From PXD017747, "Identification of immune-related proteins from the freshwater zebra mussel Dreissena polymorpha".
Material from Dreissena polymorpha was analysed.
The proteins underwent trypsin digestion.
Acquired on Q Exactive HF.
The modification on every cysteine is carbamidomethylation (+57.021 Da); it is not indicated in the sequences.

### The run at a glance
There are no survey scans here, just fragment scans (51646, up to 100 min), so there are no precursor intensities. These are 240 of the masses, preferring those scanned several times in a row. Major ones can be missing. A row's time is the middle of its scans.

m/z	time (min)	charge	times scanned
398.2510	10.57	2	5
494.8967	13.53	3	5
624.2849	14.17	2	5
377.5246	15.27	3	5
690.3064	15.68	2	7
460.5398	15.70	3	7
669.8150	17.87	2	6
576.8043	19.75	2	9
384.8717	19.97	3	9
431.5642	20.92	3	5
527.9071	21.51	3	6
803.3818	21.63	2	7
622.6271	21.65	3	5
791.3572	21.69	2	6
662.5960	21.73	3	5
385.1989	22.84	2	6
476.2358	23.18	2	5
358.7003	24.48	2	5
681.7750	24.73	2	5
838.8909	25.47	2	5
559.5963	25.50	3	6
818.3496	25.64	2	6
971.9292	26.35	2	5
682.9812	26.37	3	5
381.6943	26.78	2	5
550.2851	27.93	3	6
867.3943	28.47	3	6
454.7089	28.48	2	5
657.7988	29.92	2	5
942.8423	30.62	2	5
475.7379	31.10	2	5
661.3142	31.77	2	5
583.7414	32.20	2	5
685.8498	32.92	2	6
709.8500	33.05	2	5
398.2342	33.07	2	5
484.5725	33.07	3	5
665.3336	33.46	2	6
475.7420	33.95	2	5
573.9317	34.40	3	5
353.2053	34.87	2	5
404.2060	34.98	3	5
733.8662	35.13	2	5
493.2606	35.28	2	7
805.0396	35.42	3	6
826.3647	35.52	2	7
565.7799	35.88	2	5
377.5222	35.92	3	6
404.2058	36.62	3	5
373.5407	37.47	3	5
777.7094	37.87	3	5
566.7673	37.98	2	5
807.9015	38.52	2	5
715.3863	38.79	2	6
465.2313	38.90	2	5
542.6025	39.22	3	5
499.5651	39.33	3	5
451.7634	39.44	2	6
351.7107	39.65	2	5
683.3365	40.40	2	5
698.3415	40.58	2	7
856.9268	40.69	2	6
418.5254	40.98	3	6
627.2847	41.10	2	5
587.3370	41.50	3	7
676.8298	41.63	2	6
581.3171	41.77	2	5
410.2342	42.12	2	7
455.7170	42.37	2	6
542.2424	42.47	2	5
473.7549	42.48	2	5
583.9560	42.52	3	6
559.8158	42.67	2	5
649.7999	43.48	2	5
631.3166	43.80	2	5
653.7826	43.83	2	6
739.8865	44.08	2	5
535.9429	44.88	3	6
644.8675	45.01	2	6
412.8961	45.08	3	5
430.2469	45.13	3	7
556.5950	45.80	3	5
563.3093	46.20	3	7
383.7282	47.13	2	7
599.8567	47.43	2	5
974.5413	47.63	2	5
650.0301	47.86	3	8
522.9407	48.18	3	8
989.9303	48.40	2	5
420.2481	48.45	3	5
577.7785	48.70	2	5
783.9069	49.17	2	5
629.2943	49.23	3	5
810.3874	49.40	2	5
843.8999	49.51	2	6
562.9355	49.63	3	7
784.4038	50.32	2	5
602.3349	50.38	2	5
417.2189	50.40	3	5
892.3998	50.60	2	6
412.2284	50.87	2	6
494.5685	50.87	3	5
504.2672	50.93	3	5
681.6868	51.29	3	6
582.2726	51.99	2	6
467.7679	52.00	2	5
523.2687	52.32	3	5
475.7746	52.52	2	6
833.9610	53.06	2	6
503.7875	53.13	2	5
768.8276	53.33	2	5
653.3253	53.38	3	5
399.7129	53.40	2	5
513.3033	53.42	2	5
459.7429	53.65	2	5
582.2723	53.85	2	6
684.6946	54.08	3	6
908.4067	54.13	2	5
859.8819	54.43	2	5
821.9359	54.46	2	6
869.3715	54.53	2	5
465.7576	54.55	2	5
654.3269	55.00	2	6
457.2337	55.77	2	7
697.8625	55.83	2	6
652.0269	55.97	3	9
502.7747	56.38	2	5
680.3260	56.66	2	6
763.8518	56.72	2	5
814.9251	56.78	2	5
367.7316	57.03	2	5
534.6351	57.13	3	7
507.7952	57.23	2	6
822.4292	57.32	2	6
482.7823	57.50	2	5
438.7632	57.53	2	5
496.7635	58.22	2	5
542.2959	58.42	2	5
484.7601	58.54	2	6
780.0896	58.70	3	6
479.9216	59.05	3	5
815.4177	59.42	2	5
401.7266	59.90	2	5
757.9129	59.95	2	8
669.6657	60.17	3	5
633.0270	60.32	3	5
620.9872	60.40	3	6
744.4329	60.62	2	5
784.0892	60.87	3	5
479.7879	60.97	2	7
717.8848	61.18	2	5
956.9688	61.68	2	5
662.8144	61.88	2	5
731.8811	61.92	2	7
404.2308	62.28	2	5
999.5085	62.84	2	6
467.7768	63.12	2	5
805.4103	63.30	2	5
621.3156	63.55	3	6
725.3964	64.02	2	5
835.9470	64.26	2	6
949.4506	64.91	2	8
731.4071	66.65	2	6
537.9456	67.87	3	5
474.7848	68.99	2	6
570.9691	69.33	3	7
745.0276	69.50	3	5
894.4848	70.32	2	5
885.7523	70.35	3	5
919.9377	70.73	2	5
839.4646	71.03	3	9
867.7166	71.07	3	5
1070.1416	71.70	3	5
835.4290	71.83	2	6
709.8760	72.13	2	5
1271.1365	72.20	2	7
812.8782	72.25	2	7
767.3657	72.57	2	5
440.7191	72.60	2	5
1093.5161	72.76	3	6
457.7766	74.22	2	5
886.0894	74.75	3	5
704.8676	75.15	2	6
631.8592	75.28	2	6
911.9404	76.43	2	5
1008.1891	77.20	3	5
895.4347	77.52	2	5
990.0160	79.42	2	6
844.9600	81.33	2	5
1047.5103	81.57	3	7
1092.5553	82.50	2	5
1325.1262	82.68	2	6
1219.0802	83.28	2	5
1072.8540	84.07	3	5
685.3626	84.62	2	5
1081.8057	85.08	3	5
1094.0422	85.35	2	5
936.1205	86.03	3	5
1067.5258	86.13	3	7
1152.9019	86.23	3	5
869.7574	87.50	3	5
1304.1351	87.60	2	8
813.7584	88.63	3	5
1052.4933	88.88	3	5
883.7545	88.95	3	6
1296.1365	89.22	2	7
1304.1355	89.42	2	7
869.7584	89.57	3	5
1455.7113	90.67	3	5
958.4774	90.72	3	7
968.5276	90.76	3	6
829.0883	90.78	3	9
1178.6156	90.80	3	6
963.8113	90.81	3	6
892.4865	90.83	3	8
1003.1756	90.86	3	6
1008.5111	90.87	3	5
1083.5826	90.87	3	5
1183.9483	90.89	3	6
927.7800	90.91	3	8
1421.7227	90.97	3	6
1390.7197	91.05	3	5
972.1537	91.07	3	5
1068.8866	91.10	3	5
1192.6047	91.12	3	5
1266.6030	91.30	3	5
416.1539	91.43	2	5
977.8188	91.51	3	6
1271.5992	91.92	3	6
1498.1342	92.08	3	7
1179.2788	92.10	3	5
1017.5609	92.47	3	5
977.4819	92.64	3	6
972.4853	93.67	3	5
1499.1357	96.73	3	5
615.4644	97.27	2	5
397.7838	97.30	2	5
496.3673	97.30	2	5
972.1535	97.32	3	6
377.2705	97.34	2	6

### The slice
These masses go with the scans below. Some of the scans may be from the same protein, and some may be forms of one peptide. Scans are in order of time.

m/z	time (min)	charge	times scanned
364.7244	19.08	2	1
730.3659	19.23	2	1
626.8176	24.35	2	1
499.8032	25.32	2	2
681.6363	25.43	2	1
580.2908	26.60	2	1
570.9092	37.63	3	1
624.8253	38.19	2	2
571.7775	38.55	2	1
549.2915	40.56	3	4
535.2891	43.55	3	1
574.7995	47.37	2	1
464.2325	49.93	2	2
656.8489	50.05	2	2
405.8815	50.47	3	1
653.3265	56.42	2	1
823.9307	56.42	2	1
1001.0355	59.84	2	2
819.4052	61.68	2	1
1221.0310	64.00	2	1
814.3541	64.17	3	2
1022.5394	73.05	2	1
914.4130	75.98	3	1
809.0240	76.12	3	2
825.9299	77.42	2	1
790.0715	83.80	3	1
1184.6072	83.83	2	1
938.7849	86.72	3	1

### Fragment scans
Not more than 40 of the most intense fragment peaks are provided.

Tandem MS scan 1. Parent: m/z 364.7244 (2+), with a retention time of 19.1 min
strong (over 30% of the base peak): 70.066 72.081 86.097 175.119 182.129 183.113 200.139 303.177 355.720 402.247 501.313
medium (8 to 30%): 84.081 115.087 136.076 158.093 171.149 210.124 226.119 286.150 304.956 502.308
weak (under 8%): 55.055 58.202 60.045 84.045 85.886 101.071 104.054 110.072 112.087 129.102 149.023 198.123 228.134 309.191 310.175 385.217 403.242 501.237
Candidate peptides: unassigned

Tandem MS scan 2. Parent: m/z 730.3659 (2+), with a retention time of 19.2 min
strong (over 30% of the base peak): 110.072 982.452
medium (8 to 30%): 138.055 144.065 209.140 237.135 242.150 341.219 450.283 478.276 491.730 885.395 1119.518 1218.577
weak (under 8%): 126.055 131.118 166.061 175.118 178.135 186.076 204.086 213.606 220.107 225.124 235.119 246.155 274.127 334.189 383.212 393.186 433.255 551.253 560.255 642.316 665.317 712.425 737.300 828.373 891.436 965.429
Candidate peptides:
* IQVHPGGECVHAR: very strong, 99%
From: Cystatin domain-containing protein (DPMN_051146, A0A9D4CI23)
Peaks accounted for: imm H = 110.07; y1 = 175.12; internal VH-28 = 209.14; b2-17 = 225.12; internal HP = 235.12; internal VH = 237.14; b2 = 242.15; y2 = 246.16; internal VHP = 334.19; b3 = 341.22; y3 = 383.21; a4 = 450.28; b4 = 478.28; y9^2 = 491.73; y10-18^2 = 551.25; y10^2 = 560.26; y5 = 642.32; y12-17^2 = 665.32; y7 = 828.37; y8 = 885.40; y9-17 = 965.43; y9 = 982.45; y10 = 1119.52; y11 = 1218.58

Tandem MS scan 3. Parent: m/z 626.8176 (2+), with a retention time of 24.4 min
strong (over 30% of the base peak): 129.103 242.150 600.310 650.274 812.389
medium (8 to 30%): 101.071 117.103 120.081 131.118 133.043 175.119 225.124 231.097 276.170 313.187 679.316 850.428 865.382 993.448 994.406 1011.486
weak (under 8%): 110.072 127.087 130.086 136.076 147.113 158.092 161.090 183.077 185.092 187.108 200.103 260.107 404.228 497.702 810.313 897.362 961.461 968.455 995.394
Candidate peptides:
* IQAQPDPEQAR: very strong, 98%
From: Dehydrogenase/reductase SDR family member 6 (DPMN_040929, A0A9D4CWX6)
Peaks accounted for: imm Q = 101.07; y1-17 = 158.09; y1 = 175.12; internal QA = 200.10; b2-17 = 225.12; b2 = 242.15; b3 = 313.19; y5 = 600.31; y7 = 812.39; y9 = 1011.49

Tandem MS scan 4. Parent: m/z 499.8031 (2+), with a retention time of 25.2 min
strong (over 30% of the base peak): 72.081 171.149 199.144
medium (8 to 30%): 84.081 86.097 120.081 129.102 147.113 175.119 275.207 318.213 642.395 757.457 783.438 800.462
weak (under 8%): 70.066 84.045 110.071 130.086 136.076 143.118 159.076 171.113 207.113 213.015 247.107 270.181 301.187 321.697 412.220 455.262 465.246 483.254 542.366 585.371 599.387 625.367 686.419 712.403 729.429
Candidate peptides:
* VVASGPGIK[+43.0058]K: strong, 90%
From: Filamin-A (DPMN_032751, A0A9D4RKE0)
Peaks accounted for: imm P = 70.07; imm V = 72.08; imm K-17 = 84.08; imm L/I = 86.10; y1-18 = 129.10; y1-17 = 130.09; internal VA-28 = 143.12; y1 = 147.11; internal AS = 159.08; internal VA = 171.11; a2 = 171.15; b2 = 199.14; b3 = 270.18; y2-17 = 301.19; y2 = 318.21; y6^2 = 321.70; y5 = 585.37; y6-17 = 625.37; y6 = 642.40; y7-17 = 712.40; y7 = 729.43; y8-17 = 783.44; y8 = 800.46

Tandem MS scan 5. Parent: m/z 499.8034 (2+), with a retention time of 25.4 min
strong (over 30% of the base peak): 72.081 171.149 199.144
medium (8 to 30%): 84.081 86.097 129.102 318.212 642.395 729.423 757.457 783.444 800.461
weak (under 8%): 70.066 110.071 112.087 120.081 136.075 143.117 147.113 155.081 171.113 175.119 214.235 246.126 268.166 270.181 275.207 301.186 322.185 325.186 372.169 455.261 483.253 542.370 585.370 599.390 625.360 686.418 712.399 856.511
The same precursor as scan 4 and at about the same time. Shared peaks include that scan's b2, b3, y1, y2, y5, y6, y7 and y8.
Candidate peptides:
* VVASGPGIK[+43.0058]K: strong, 90%
From: Filamin-A (DPMN_032751, A0A9D4RKE0)
Peaks accounted for: imm P = 70.07; imm V = 72.08; imm K-17 = 84.08; imm L/I = 86.10; y1-18 = 129.10; internal VA-28 = 143.12; y1 = 147.11; internal GP = 155.08; internal VA = 171.11; a2 = 171.15; b2 = 199.14; internal PGI = 268.17; b3 = 270.18; y2-17 = 301.19; y2 = 318.21; internal GPGI = 325.19; y5 = 585.37; y6-17 = 625.36; y6 = 642.40; y7-17 = 712.40; y7 = 729.42; y8-17 = 783.44; y8 = 800.46

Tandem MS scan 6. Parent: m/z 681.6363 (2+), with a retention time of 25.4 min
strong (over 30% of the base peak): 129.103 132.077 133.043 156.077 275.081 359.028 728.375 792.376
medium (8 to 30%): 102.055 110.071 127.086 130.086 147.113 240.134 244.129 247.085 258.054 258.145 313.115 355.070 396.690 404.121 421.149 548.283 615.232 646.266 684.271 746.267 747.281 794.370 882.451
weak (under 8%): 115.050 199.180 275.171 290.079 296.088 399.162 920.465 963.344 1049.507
Candidate peptides: not identified

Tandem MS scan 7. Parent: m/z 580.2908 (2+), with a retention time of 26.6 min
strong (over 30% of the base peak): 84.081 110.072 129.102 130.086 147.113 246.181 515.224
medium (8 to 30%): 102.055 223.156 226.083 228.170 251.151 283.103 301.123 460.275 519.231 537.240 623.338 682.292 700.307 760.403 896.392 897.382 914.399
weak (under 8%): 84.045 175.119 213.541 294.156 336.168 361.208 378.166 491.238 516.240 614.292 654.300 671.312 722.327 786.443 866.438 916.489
Candidate peptides:
* ENGVHYVDVK: very strong, 99%
From: Filamin-A (DPMN_032751, A0A9D4RKE0)
Peaks accounted for: imm E-18 = 84.05; imm K-17 = 84.08; a1 = 102.06; imm H = 110.07; y1-18 = 129.10; y1-17 = 130.09; y1 = 147.11; b2-18 = 226.08; y2-18 = 228.17; y2 = 246.18; b3-18 = 283.10; internal GVH = 294.16; y3 = 361.21; internal YVD = 378.17; y4 = 460.28; internal HYVD = 515.22; b5-18 = 519.23; b5 = 537.24; y5 = 623.34; b6-18 = 682.29; b6 = 700.31; y6 = 760.40; b8-18 = 896.39; b8 = 914.40; y8 = 916.49

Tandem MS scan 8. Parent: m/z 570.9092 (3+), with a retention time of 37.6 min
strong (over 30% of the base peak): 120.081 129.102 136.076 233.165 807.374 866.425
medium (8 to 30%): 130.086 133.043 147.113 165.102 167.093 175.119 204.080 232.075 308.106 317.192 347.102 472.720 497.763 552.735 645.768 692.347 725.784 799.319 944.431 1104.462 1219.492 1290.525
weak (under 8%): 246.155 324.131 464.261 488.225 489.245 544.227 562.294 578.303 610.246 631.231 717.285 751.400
Candidate peptides:
* IFCADCHDNNFAAR: very strong, 99%
From: Uncharacterized protein (DPMN_053199, A0A9D4HQ08)
Peaks accounted for: imm F = 120.08; imm C(cam) = 133.04; y1 = 175.12; internal CA-28 = 204.08; internal CA = 232.08; a2 = 233.17; y2 = 246.16; internal FC = 308.11; y3 = 317.19; internal CAD = 347.10; y4 = 464.26; y8^2 = 472.72; y9-17^2 = 544.23; y9^2 = 552.74; y5 = 578.30; y10^2 = 610.25; y11^2 = 645.77; y6 = 692.35; y12^2 = 725.78; y13^2 = 799.32; y7 = 807.37; y8 = 944.43; y9 = 1104.46; y10 = 1219.49; y11 = 1290.53

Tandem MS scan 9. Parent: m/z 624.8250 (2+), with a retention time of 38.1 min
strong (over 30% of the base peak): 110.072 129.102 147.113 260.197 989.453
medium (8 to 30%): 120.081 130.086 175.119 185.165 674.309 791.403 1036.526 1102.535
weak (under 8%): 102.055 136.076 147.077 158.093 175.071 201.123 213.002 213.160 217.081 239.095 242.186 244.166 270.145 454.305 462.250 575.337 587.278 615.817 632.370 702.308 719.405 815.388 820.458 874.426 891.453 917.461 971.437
Candidate peptides:
* SSIDRDISDLK: strong, 90%
From: MIB/HERC2 domain-containing protein (DPMN_077952, A0A9D3YQA5)
Peaks accounted for: y1-18 = 129.10; y1-17 = 130.09; a2 = 147.08; y1 = 147.11; b2 = 175.07; internal SI = 201.12; y2-18 = 242.19; y2 = 260.20; b3-18 = 270.15; y5 = 575.34; parent-18^2 = 615.82; b6 = 674.31; b8 = 874.43; b9-18 = 971.44; b9 = 989.45; b10 = 1102.54

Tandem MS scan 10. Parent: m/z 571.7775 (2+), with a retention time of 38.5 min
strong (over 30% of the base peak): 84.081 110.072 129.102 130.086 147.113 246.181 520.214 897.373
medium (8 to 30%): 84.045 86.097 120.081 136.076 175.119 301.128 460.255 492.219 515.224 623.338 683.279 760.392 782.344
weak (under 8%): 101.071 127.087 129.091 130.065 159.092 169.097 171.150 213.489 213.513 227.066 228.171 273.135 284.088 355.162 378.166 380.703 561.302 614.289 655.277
Relative to scan 7, the neutral mass is about 17.03 Da lighter. Recurring here: that scan's y1, y2, y5 and y6. Shifted by that mass: that scan's b5 to 520.21, b6 to 683.28, b8 to 897.37.
Candidate peptides:
* EN[-17.0265]GVHYVDVK: moderate, 70%
From: Filamin-A (DPMN_032751, A0A9D4RKE0), if the peptide is right
Peaks accounted for: imm E-18 = 84.05; imm K-17 = 84.08; imm H = 110.07; y1-18 = 129.10; y1-17 = 130.09; imm Y = 136.08; y1 = 147.11; b2 = 227.07; y2-18 = 228.17; y2 = 246.18; internal HY-28 = 273.14; b3 = 284.09; internal HY = 301.13; internal YVD = 378.17; y6^2 = 380.70; a5 = 492.22; internal HYVD = 515.22; b5 = 520.21; y5 = 623.34; b6 = 683.28; y6 = 760.39; b7 = 782.34; b8 = 897.37

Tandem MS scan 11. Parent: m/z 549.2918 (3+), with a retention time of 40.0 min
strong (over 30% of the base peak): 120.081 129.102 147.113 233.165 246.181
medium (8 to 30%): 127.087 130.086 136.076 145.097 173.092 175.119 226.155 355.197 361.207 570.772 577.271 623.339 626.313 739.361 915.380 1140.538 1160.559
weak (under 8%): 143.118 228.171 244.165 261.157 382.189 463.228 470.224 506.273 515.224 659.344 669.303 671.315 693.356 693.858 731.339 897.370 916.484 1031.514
Against scan 7, the neutral mass is about 486.29 Da heavier. Shared peaks include that scan's y1, y2, y3, y5 and y8.
Candidate peptides:
* FIPKEN[+0.9840]GVHYVDVK: very strong, 98%
From: Filamin-A (DPMN_032751, A0A9D4RKE0)
Peaks accounted for: imm F = 120.08; y1-18 = 129.10; y1-17 = 130.09; imm Y = 136.08; y1 = 147.11; internal PK = 226.16; y2-18 = 228.17; a2 = 233.17; y2 = 246.18; b2 = 261.16; internal PKE = 355.20; y3 = 361.21; internal PKEN[+0.9840] = 470.22; internal HYVD = 515.22; y5 = 623.34; internal PKEN[+0.9840]GV = 626.31; y12^2 = 693.36; y12^2 iso1 = 693.86; y8 = 916.48; y9 = 1031.51; y10 = 1160.56

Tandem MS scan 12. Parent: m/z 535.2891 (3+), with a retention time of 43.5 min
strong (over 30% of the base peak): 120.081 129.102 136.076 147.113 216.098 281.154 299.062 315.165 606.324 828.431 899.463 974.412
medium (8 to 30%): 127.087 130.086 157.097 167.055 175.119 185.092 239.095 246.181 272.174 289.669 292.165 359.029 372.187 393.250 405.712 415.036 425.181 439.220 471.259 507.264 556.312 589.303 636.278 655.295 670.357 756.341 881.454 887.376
Candidate peptides:
* YKSQVVAGTNYFVK: very strong, 99%
From: Cystatin domain-containing protein (DPMN_051146, A0A9D4CI23)
Peaks accounted for: imm F = 120.08; y1-18 = 129.10; y1-17 = 130.09; imm Y = 136.08; y1 = 147.11; internal SQ = 216.10; y2 = 246.18; b2 = 292.17; internal SQV = 315.17; y3 = 393.25; y7-18^2 = 405.71; internal NYF = 425.18; y4 = 556.31; b5-17 = 589.30; b5 = 606.32; y5 = 670.36; y7 = 828.43; y8-18 = 881.45; y8 = 899.46

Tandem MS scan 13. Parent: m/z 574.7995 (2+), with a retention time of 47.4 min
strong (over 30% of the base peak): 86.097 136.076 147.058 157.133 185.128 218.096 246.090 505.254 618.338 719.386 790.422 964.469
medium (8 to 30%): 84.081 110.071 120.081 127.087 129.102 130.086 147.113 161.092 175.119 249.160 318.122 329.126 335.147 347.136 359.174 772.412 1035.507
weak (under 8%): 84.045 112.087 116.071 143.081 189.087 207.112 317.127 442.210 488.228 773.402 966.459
Candidate peptides:
* MNLAITGLCR: moderate, 75%
* MNLATIGLCR: very weak, 25%
The peaks leave doubt about the order of one residue pair.
From: Uncharacterized protein (DPMN_130662, A0A9D4JXR9), if the peptide is right
Peaks accounted for under the best match: imm L/I = 86.10; imm R-17 = 112.09; internal LA-28 = 157.13; y1 = 175.12; internal LA = 185.13; a2 = 218.10; b2 = 246.09; y2-17 = 318.12; y2 = 335.15; b3 = 359.17; y4-17 = 488.23; y4 = 505.25; y6 = 719.39; y7-18 = 772.41; y7-17 = 773.40; y7 = 790.42

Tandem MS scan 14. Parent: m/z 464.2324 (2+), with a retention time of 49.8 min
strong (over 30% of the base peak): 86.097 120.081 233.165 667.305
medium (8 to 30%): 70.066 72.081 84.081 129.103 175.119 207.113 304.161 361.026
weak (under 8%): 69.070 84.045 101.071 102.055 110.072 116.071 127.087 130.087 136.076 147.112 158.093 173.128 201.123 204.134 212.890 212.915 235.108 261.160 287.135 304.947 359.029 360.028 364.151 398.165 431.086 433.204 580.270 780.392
Candidate peptides:
* FISFEER: strong, 95%
From: Uncharacterized protein (DPMN_053199, A0A9D4HQ08)
Peaks accounted for: imm E-18 = 84.05; imm L/I = 86.10; imm E = 102.06; imm F = 120.08; y1-17 = 158.09; internal IS-28 = 173.13; y1 = 175.12; internal IS = 201.12; internal SF-28 = 207.11; a2 = 233.17; internal SF = 235.11; b2 = 261.16; y2-17 = 287.14; y2 = 304.16; internal SFE = 364.15; y3 = 433.20; y4 = 580.27; y5 = 667.31; y6 = 780.39

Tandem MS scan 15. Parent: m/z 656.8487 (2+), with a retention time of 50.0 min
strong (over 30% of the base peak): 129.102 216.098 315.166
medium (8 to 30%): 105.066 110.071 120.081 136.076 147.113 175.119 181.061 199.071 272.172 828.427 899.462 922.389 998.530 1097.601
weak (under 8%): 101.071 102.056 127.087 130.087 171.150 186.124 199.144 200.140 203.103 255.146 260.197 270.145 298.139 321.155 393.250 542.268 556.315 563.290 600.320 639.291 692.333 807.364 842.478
Compared with scan 12, this peptide measures about 291.16 Da lighter. Recurring here: scan 12's y1, y3, y4, y7 and y8. Shifted by that mass: scan 12's b5 to 315.17 (b3 here).
Candidate peptides:
* SQVVAGTNYFVK: very strong, 99%
From: Cystatin domain-containing protein (DPMN_051146, A0A9D4CI23)
Peaks accounted for: imm Q = 101.07; imm F = 120.08; y1-18 = 129.10; y1-17 = 130.09; imm Y = 136.08; y1 = 147.11; internal VV-28 = 171.15; b2-17 = 199.07; internal VV = 199.14; b2 = 216.10; b3-17 = 298.14; b3 = 315.17; y3 = 393.25; y4 = 556.32; y7 = 828.43; y8 = 899.46; y9 = 998.53; y10 = 1097.60

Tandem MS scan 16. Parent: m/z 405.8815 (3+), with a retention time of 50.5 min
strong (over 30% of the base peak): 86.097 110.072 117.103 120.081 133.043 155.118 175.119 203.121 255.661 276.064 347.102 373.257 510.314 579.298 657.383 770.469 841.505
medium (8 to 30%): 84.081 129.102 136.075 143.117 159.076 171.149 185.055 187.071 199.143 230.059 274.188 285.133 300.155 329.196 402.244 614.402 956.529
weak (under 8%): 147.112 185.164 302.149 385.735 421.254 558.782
Candidate peptides:
* VCDALFHVVR: very strong, 99%
From: Obg-like ATPase 1 (DPMN_128752, A0A9D4H1F8)
Peaks accounted for: imm L/I = 86.10; imm H = 110.07; imm F = 120.08; imm C(cam) = 133.04; internal DA-28 = 159.08; internal VV-28 = 171.15; y1 = 175.12; internal DA = 187.07; internal VV = 199.14; y4^2 = 255.66; y2 = 274.19; internal CD = 276.06; internal FH = 285.13; internal DAL = 300.16; y5^2 = 329.20; internal CDA = 347.10; y3 = 373.26; y6^2 = 385.74; y7^2 = 421.25; y4 = 510.31; y9^2 = 558.78; y5 = 657.38; y6 = 770.47; y7 = 841.51; y8 = 956.53

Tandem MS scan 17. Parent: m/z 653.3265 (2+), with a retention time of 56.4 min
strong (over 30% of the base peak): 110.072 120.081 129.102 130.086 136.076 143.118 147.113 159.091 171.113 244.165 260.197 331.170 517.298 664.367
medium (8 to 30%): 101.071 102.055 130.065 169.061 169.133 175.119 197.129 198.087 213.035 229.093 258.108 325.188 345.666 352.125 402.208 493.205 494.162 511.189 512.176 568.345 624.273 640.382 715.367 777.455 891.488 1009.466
Candidate peptides:
* EGGGNNLFGAELK: very strong, 99%
From: Glutathione synthetase (DPMN_140667, A0A9D4G854)
Peaks accounted for: a1 = 102.06; imm F = 120.08; y1-18 = 129.10; y1-17 = 130.09; y1 = 147.11; b2-18 = 169.06; internal NN = 229.09; internal GAE = 258.11; y2 = 260.20; b6-18 = 511.19; b6-17 = 512.18; y5 = 517.30; b7-18 = 624.27; y6 = 664.37; y7 = 777.46; y8 = 891.49

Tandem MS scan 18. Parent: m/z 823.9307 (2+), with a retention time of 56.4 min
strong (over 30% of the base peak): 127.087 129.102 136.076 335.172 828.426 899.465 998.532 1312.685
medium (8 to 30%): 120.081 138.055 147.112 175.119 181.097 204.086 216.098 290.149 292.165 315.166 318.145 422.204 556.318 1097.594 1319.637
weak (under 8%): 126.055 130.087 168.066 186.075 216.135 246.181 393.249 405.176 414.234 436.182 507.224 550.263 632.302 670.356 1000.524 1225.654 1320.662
Relative to scan 12, this peptide measures about 43.00 Da heavier. The peaks in common include that scan's y1, y2, y3, y4, y5, y7 and y8. Moved by the same mass: scan 12's b2 to 335.17.
Candidate peptides:
* YK[+43.0058]SQVVAGTNYFVK: strong, 85%
From: Cystatin domain-containing protein (DPMN_051146, A0A9D4CI23)
Peaks accounted for: imm F = 120.08; y1-18 = 129.10; y1-17 = 130.09; imm Y = 136.08; y1 = 147.11; internal SQ = 216.10; y2 = 246.18; internal SQV = 315.17; b2-17 = 318.15; b2 = 335.17; y3 = 393.25; b3-17 = 405.18; internal SQVV = 414.23; b3 = 422.20; internal GTNY = 436.18; b4 = 550.26; y4 = 556.32; b5-17 = 632.30; y5 = 670.36; y7 = 828.43; y8 = 899.47; y9 = 998.53; y10 = 1097.59; y11 = 1225.65; y12 = 1312.69

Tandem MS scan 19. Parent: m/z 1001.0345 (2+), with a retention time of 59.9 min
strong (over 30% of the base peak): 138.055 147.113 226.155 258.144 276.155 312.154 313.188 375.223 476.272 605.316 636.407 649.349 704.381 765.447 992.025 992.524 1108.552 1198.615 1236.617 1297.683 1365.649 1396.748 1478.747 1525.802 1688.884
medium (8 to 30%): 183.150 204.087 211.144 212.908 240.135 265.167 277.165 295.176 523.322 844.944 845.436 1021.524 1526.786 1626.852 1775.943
Candidate peptides:
* KPSPILEQSSMVVETVEK: very strong, 99%
From: Filamin-A (DPMN_032751, A0A9D4RKE0)
Peaks accounted for: y1 = 147.11; internal PI-28 = 183.15; internal PI = 211.14; b2 = 226.16; y2-18 = 258.14; y2 = 276.16; b3-18 = 295.18; b3 = 313.19; y3 = 375.22; y4 = 476.27; b5 = 523.32; y5 = 605.32; b6 = 636.41; b12^2 = 649.35; y6 = 704.38; b7 = 765.45; y15^2 = 844.94; parent-18^2 = 992.03; parent-17^2 = 992.52; y9 = 1021.52; y10 = 1108.55; b11 = 1198.62; y11 = 1236.62; b12 = 1297.68; y12 = 1365.65; b13 = 1396.75; y13 = 1478.75; b14 = 1525.80; b15 = 1626.85; y15 = 1688.88

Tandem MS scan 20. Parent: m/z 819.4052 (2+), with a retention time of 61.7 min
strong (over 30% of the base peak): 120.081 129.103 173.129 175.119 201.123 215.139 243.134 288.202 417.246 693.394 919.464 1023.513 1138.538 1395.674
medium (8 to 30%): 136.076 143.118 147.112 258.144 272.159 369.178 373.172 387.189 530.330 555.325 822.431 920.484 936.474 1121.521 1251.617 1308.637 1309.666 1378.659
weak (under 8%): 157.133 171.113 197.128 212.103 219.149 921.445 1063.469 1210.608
Candidate peptides:
* IESGLDSNEYIEIR: very strong, 99%
From: Laminin G domain-containing protein (DPMN_186673, A0A9D4I9K3)
Peaks accounted for: imm Y = 136.08; internal GL-28 = 143.12; internal GL = 171.11; y1 = 175.12; a2 = 215.14; b2 = 243.13; internal SGL = 258.14; y2 = 288.20; b4-18 = 369.18; internal SGLD = 373.17; b4 = 387.19; y3 = 417.25; y4 = 530.33; y5 = 693.39; y6 = 822.43; y7 = 936.47; y8 = 1023.51; y9-17 = 1121.52; y9 = 1138.54; y10 = 1251.62; y11 = 1308.64; y12-17 = 1378.66; y12 = 1395.67

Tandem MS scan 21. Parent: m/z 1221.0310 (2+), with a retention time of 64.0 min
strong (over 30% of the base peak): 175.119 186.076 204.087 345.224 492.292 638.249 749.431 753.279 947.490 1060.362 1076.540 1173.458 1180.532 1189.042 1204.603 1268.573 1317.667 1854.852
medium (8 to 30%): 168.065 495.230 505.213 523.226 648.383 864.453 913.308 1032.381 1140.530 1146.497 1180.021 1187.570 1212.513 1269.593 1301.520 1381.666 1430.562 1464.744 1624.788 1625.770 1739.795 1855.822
Candidate peptides:
* SPSGGHDDCFIQEM[+15.9949]DTGVFGIR: very strong, 99%
From: Filamin-A (DPMN_032751, A0A9D4RKE0)
Peaks accounted for: y1 = 175.12; y3 = 345.22; y4 = 492.29; a6 = 495.23; b6-18 = 505.21; b6 = 523.23; b7 = 638.25; y6 = 648.38; y7 = 749.43; b8 = 753.28; y8 = 864.45; b9 = 913.31; y9-64 = 947.49; a10 = 1032.38; b10 = 1060.36; y10-64 = 1076.54; y10 = 1140.53; b11 = 1173.46; parent-17^2 = 1212.51; b12 = 1301.52; y12 = 1381.67; b13 = 1430.56; y13-64 = 1464.74; y15-64 = 1739.80

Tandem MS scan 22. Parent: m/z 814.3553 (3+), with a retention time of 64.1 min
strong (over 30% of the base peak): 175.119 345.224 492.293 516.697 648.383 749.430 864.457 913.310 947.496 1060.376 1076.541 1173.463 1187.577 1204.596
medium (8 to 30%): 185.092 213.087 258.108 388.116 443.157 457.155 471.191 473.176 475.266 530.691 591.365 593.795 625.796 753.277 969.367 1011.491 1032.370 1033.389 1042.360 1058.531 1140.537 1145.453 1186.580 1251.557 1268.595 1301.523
The same neutral mass as scan 21, at another charge and at about the same time. The peaks in common include scan 21's b12, y1, y3, y4, y6, y7, y8 and y10.
Candidate peptides:
* SPSGGHDDCFIQEM[+15.9949]DTGVFGIR: very strong, 99%
From: Filamin-A (DPMN_032751, A0A9D4RKE0)
Peaks accounted for: y1 = 175.12; b2 = 185.09; internal QE = 258.11; y3 = 345.22; b9^2 = 457.16; y4-17 = 475.27; y4 = 492.29; b10^2 = 530.69; y5 = 591.37; y11-18^2 = 625.80; y6 = 648.38; y7 = 749.43; b8 = 753.28; y8 = 864.46; b9 = 913.31; y9-64 = 947.50; y9 = 1011.49; b10-18 = 1042.36; b10 = 1060.38; y10-64 = 1076.54; y10 = 1140.54; b11 = 1173.46; y11-64 = 1204.60; y11-17 = 1251.56; y11 = 1268.60; b12 = 1301.52

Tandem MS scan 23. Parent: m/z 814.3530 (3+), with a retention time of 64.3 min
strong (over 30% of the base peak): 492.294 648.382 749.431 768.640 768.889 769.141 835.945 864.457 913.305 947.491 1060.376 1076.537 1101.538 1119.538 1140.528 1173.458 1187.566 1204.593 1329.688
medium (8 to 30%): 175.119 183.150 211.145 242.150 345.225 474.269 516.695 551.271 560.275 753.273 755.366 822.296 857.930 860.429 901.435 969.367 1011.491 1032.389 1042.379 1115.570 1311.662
Same precursor as scan 22 and at about the same time. Shared peaks include that scan's y1, y3, y4, y6, y7, y8, y9 and y10.
Candidate peptides:
* SPSGGHDDCFIQEM[+15.9949]DTGVFGIR: very strong, 99%
From: Filamin-A (DPMN_032751, A0A9D4RKE0)
Peaks accounted for: y1 = 175.12; y3 = 345.23; y4 = 492.29; y6 = 648.38; y7 = 749.43; b8 = 753.27; y8 = 864.46; b9 = 913.31; y9-64 = 947.49; y9 = 1011.49; a10 = 1032.39; b10-18 = 1042.38; b10 = 1060.38; y10-64 = 1076.54; y10 = 1140.53; b11 = 1173.46; y11-64 = 1204.59

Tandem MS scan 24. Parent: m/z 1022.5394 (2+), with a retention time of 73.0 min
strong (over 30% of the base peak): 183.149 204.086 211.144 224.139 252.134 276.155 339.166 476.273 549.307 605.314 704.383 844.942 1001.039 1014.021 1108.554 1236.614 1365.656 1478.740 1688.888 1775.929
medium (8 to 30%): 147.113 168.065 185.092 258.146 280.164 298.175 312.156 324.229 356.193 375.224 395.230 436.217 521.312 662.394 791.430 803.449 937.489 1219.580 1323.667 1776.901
Compared with scan 19, the neutral mass is about 43.01 Da heavier. The peaks in common include scan 19's y5, y6, y10, y11, y12, y13, y15 and y15^2. Moved by the same mass: that scan's b3 to 356.19.
Candidate peptides:
* K[+43.0058]PSPILEQSSMVVETVEK: moderate, 80%
* [+43.0058]-KPSPILEQSSMVVETVEK: very weak, 10%
These differ only in where the modification sits.
From: Filamin-A (DPMN_032751, A0A9D4RKE0)
Peaks accounted for under the best match: y1 = 147.11; internal PI-28 = 183.15; internal PS = 185.09; internal PI = 211.14; b2-17 = 252.13; y2-18 = 258.15; y2 = 276.16; internal SPI-18 = 280.16; internal SPI = 298.18; internal PIL = 324.23; b3-17 = 339.17; b3 = 356.19; y3 = 375.22; internal PSPI = 395.23; b4-17 = 436.22; y4 = 476.27; b5-17 = 549.31; y5 = 605.31; y6 = 704.38; b7-17 = 791.43; y7 = 803.45; y15^2 = 844.94; parent-17^2 = 1014.02; y10 = 1108.55; y11-17 = 1219.58; y11 = 1236.61; b12-17 = 1323.67; y12 = 1365.66; y13 = 1478.74; y15 = 1688.89

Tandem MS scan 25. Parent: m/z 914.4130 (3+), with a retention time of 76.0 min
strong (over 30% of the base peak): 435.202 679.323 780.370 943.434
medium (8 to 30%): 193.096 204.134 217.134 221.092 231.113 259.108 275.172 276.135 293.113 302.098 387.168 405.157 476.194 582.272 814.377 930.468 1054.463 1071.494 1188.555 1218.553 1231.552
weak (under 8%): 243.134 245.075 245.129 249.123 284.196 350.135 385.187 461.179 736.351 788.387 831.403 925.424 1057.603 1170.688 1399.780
Candidate peptides:
* VALSCK[+43.0058]EVDEGYEFQYTPFCAGK: strong, 90%
From: Filamin-A (DPMN_032751, A0A9D4RKE0)
Peaks accounted for: internal GY-28 = 193.10; y2 = 204.13; internal PF-28 = 217.13; internal GY = 221.09; internal DE = 245.08; internal PF = 245.13; y3 = 275.17; internal FQ = 276.14; b3 = 284.20; internal YE = 293.11; internal DEG = 302.10; internal EGY = 350.14; internal PFC = 405.16; y4 = 435.20; internal CK[+43.0058]E = 461.18; internal PFCA = 476.19; y5 = 582.27; y6 = 679.32; y7 = 780.37; b7-17 = 814.38; b7 = 831.40; y8-18 = 925.42; b8 = 930.47; y8 = 943.43; y9-17 = 1054.46; y9 = 1071.49; y10 = 1218.55; b11 = 1231.55

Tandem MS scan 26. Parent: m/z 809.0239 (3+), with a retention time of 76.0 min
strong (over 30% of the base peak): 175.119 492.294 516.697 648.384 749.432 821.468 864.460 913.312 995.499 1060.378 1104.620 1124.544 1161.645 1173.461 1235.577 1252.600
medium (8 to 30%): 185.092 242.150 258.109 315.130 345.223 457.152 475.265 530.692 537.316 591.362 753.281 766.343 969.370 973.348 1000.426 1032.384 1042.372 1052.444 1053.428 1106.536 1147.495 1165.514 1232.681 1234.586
Relative to scan 23, this peptide measures about 15.99 Da lighter. The peaks in common include scan 23's b10, b11, y1, y3, y4, y6, y7 and y8. Moved by the same mass: that scan's y9 to 995.50, y10 to 1124.54.
Candidate peptides:
* SPSGGHDDCFIQEMDTGVFGIR: very strong, 99%
From: Filamin-A (DPMN_032751, A0A9D4RKE0)
Peaks accounted for: y1 = 175.12; b2 = 185.09; internal IQ = 242.15; internal QE = 258.11; y3 = 345.22; y4-17 = 475.27; y4 = 492.29; b10^2 = 530.69; y5 = 591.36; y6 = 648.38; y7 = 749.43; b8 = 753.28; y8 = 864.46; b9 = 913.31; y9 = 995.50; a10 = 1032.38; b10-18 = 1042.37; b10 = 1060.38; y10-18 = 1106.54; y10 = 1124.54; b11 = 1173.46; y11-18 = 1234.59; y11-17 = 1235.58; y11 = 1252.60

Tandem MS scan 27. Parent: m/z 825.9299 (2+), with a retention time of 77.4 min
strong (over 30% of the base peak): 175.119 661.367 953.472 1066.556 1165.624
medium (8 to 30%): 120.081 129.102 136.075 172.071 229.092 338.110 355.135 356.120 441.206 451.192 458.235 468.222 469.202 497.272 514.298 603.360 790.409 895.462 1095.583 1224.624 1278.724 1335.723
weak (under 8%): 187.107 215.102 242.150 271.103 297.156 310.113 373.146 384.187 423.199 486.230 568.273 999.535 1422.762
Candidate peptides:
* NGGSGIVLYEFPLER: very strong, 99%
From: Laminin G domain-containing protein (DPMN_186673, A0A9D4I9K3)
Peaks accounted for: imm F = 120.08; imm Y = 136.08; b2 = 172.07; y1 = 175.12; b3 = 229.09; b5-18 = 355.14; b5-17 = 356.12; b5 = 373.15; a6 = 458.24; b6-18 = 468.22; b6-17 = 469.20; b6 = 486.23; y4-17 = 497.27; y4 = 514.30; b7-17 = 568.27; y5 = 661.37; y6 = 790.41; y7 = 953.47; y8 = 1066.56; y9 = 1165.62; y11 = 1335.72; y12 = 1422.76

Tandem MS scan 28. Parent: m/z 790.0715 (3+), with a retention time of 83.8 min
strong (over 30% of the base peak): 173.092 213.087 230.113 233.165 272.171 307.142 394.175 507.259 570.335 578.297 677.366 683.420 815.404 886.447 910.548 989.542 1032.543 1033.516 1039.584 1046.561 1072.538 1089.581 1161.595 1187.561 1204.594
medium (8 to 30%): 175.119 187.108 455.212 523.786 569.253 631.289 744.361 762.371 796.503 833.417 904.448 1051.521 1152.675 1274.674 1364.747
Candidate peptides:
* TAGAGSGFLAAFIDGPSK[+43.0058]VALSCK: strong, 90%
From: Filamin-A (DPMN_032751, A0A9D4RKE0)
Peaks accounted for: b2 = 173.09; b3 = 230.11; y2 = 307.14; y3 = 394.18; y4 = 507.26; y5 = 578.30; b8-18 = 631.29; y6 = 677.37; b9-18 = 744.36; b9 = 762.37; b10-18 = 815.40; b10 = 833.42; b11-18 = 886.45; b11 = 904.45; y9 = 1032.54; b12-18 = 1033.52; b12 = 1051.52; y10-17 = 1072.54; y10 = 1089.58; y11-17 = 1187.56; y11 = 1204.59

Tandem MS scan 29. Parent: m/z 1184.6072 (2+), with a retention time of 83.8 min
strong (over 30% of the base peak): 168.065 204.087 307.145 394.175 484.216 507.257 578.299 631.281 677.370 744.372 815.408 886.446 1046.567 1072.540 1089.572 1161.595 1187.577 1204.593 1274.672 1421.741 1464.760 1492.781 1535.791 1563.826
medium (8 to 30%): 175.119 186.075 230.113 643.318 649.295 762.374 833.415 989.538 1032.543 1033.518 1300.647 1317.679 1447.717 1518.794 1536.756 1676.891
The same neutral mass as scan 28, in a different charge state and at about the same time. Recurring here: scan 28's y2, y3, y4, y5, y6, y9, y10 and y11.
Candidate peptides:
* TAGAGSGFLAAFIDGPSK[+43.0058]VALSCK: moderate, 80%
From: Filamin-A (DPMN_032751, A0A9D4RKE0), if the peptide is right
Peaks accounted for: b3 = 230.11; y2 = 307.15; y3 = 394.18; b7-18 = 484.22; y4 = 507.26; y5 = 578.30; b8-18 = 631.28; b8 = 649.30; y6 = 677.37; b9-18 = 744.37; b9 = 762.37; b10-18 = 815.41; b10 = 833.42; b11-18 = 886.45; y9 = 1032.54; b12-18 = 1033.52; y10-17 = 1072.54; y10 = 1089.57; y11-17 = 1187.58; y11 = 1204.59; y12-17 = 1300.65; y12 = 1317.68; y13-17 = 1447.72; y13 = 1464.76; y14 = 1535.79

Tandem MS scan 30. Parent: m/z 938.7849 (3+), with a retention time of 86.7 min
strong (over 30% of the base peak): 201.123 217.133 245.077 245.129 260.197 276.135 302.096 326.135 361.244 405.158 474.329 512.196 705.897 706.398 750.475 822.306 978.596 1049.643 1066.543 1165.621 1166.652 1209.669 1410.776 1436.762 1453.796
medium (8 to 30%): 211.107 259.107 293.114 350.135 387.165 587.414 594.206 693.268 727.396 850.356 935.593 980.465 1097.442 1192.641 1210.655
Candidate peptides:
* EVDEGYEFQYTPFCAGK[+43.0058]YLITLK: strong, 90%
From: Filamin-A (DPMN_032751, A0A9D4RKE0)
Peaks accounted for: a2 = 201.12; b2-18 = 211.11; internal PF-28 = 217.13; internal DE = 245.08; internal PF = 245.13; y2 = 260.20; internal FQ = 276.14; internal YE = 293.11; internal DEG = 302.10; b3-18 = 326.14; internal EGY = 350.14; y3 = 361.24; internal PFC = 405.16; y4 = 474.33; b5-18 = 512.20; y5 = 587.41; b6 = 693.27; y12^2 = 727.40; y6 = 750.48; b7 = 822.31; y8 = 978.60; y9 = 1049.64; b9 = 1097.44; y10-17 = 1192.64; y10 = 1209.67; y12-17 = 1436.76; y12 = 1453.80

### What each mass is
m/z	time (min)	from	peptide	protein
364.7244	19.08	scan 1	unassigned	-
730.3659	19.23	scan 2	IQVHPGGECVHAR	Cystatin domain-containing protein (A0A9D4CI23)
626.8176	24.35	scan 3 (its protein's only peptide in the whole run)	IQAQPDPEQAR	Dehydrogenase/reductase SDR family member 6 (A0A9D4CWX6) (rests on one peptide)
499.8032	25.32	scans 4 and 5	VVASGPGIK[+43.0058]K	Filamin-A (A0A9D4RKE0)
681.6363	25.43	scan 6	unassigned	-
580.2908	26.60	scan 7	ENGVHYVDVK	Filamin-A (A0A9D4RKE0)
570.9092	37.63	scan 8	IFCADCHDNNFAAR	Uncharacterized protein (A0A9D4HQ08)
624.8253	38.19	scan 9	SSIDRDISDLK	MIB/HERC2 domain-containing protein (A0A9D3YQA5)
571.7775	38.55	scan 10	EN[-17.0265]GVHYVDVK (uncertain)	Filamin-A (A0A9D4RKE0), if the peptide is right
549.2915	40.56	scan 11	FIPKEN[+0.9840]GVHYVDVK	Filamin-A (A0A9D4RKE0)
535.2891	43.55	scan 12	YKSQVVAGTNYFVK	Cystatin domain-containing protein (A0A9D4CI23)
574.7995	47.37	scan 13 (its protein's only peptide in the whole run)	MNLAITGLCR (uncertain)	Uncharacterized protein (A0A9D4JXR9), if the peptide is right (rests on one peptide)
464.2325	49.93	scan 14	FISFEER	Uncharacterized protein (A0A9D4HQ08)
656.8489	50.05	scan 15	SQVVAGTNYFVK	Cystatin domain-containing protein (A0A9D4CI23)
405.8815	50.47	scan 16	VCDALFHVVR	Obg-like ATPase 1 (A0A9D4H1F8)
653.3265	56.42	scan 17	EGGGNNLFGAELK	Glutathione synthetase (A0A9D4G854)
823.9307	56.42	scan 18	YK[+43.0058]SQVVAGTNYFVK	Cystatin domain-containing protein (A0A9D4CI23)
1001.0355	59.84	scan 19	KPSPILEQSSMVVETVEK	Filamin-A (A0A9D4RKE0)
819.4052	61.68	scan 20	IESGLDSNEYIEIR	Laminin G domain-containing protein (A0A9D4I9K3)
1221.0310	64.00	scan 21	SPSGGHDDCFIQEM[+15.9949]DTGVFGIR	Filamin-A (A0A9D4RKE0)
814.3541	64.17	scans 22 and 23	SPSGGHDDCFIQEM[+15.9949]DTGVFGIR	Filamin-A (A0A9D4RKE0)
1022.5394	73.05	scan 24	K[+43.0058]PSPILEQSSMVVETVEK (site uncertain)	Filamin-A (A0A9D4RKE0)
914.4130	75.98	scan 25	VALSCK[+43.0058]EVDEGYEFQYTPFCAGK	Filamin-A (A0A9D4RKE0)
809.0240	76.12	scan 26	SPSGGHDDCFIQEMDTGVFGIR	Filamin-A (A0A9D4RKE0)
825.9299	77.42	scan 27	NGGSGIVLYEFPLER	Laminin G domain-containing protein (A0A9D4I9K3)
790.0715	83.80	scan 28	TAGAGSGFLAAFIDGPSK[+43.0058]VALSCK	Filamin-A (A0A9D4RKE0)
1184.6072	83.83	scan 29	TAGAGSGFLAAFIDGPSK[+43.0058]VALSCK (uncertain)	Filamin-A (A0A9D4RKE0), if the peptide is right
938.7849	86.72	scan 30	EVDEGYEFQYTPFCAGK[+43.0058]YLITLK	Filamin-A (A0A9D4RKE0)

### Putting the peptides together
- Scans 2, 12, 15 and 18: 3 peptides of Cystatin domain-containing protein (DPMN_051146, A0A9D4CI23). These scans cover residues 47-73 of its 105 residues.
- Scans 4, 5, 7, 11, 19, 21, 22, 23, 24, 25, 26, 28 and 30: 8 peptides of Filamin-A (DPMN_032751, A0A9D4RKE0). These scans cover residues 579-614, 661-707, 728-745 and 762-771 of its 916 residues. Scans 10 and 29 may belong here too.
- Scans 8 and 14: 2 peptides of Uncharacterized protein (DPMN_053199, A0A9D4HQ08). These scans cover residues 341-354 and 490-496 of its 532 residues.
- Scans 20 and 27: 2 peptides of Laminin G domain-containing protein (DPMN_186673, A0A9D4I9K3). These scans cover residues 202-216 and 241-254 of its 505 residues.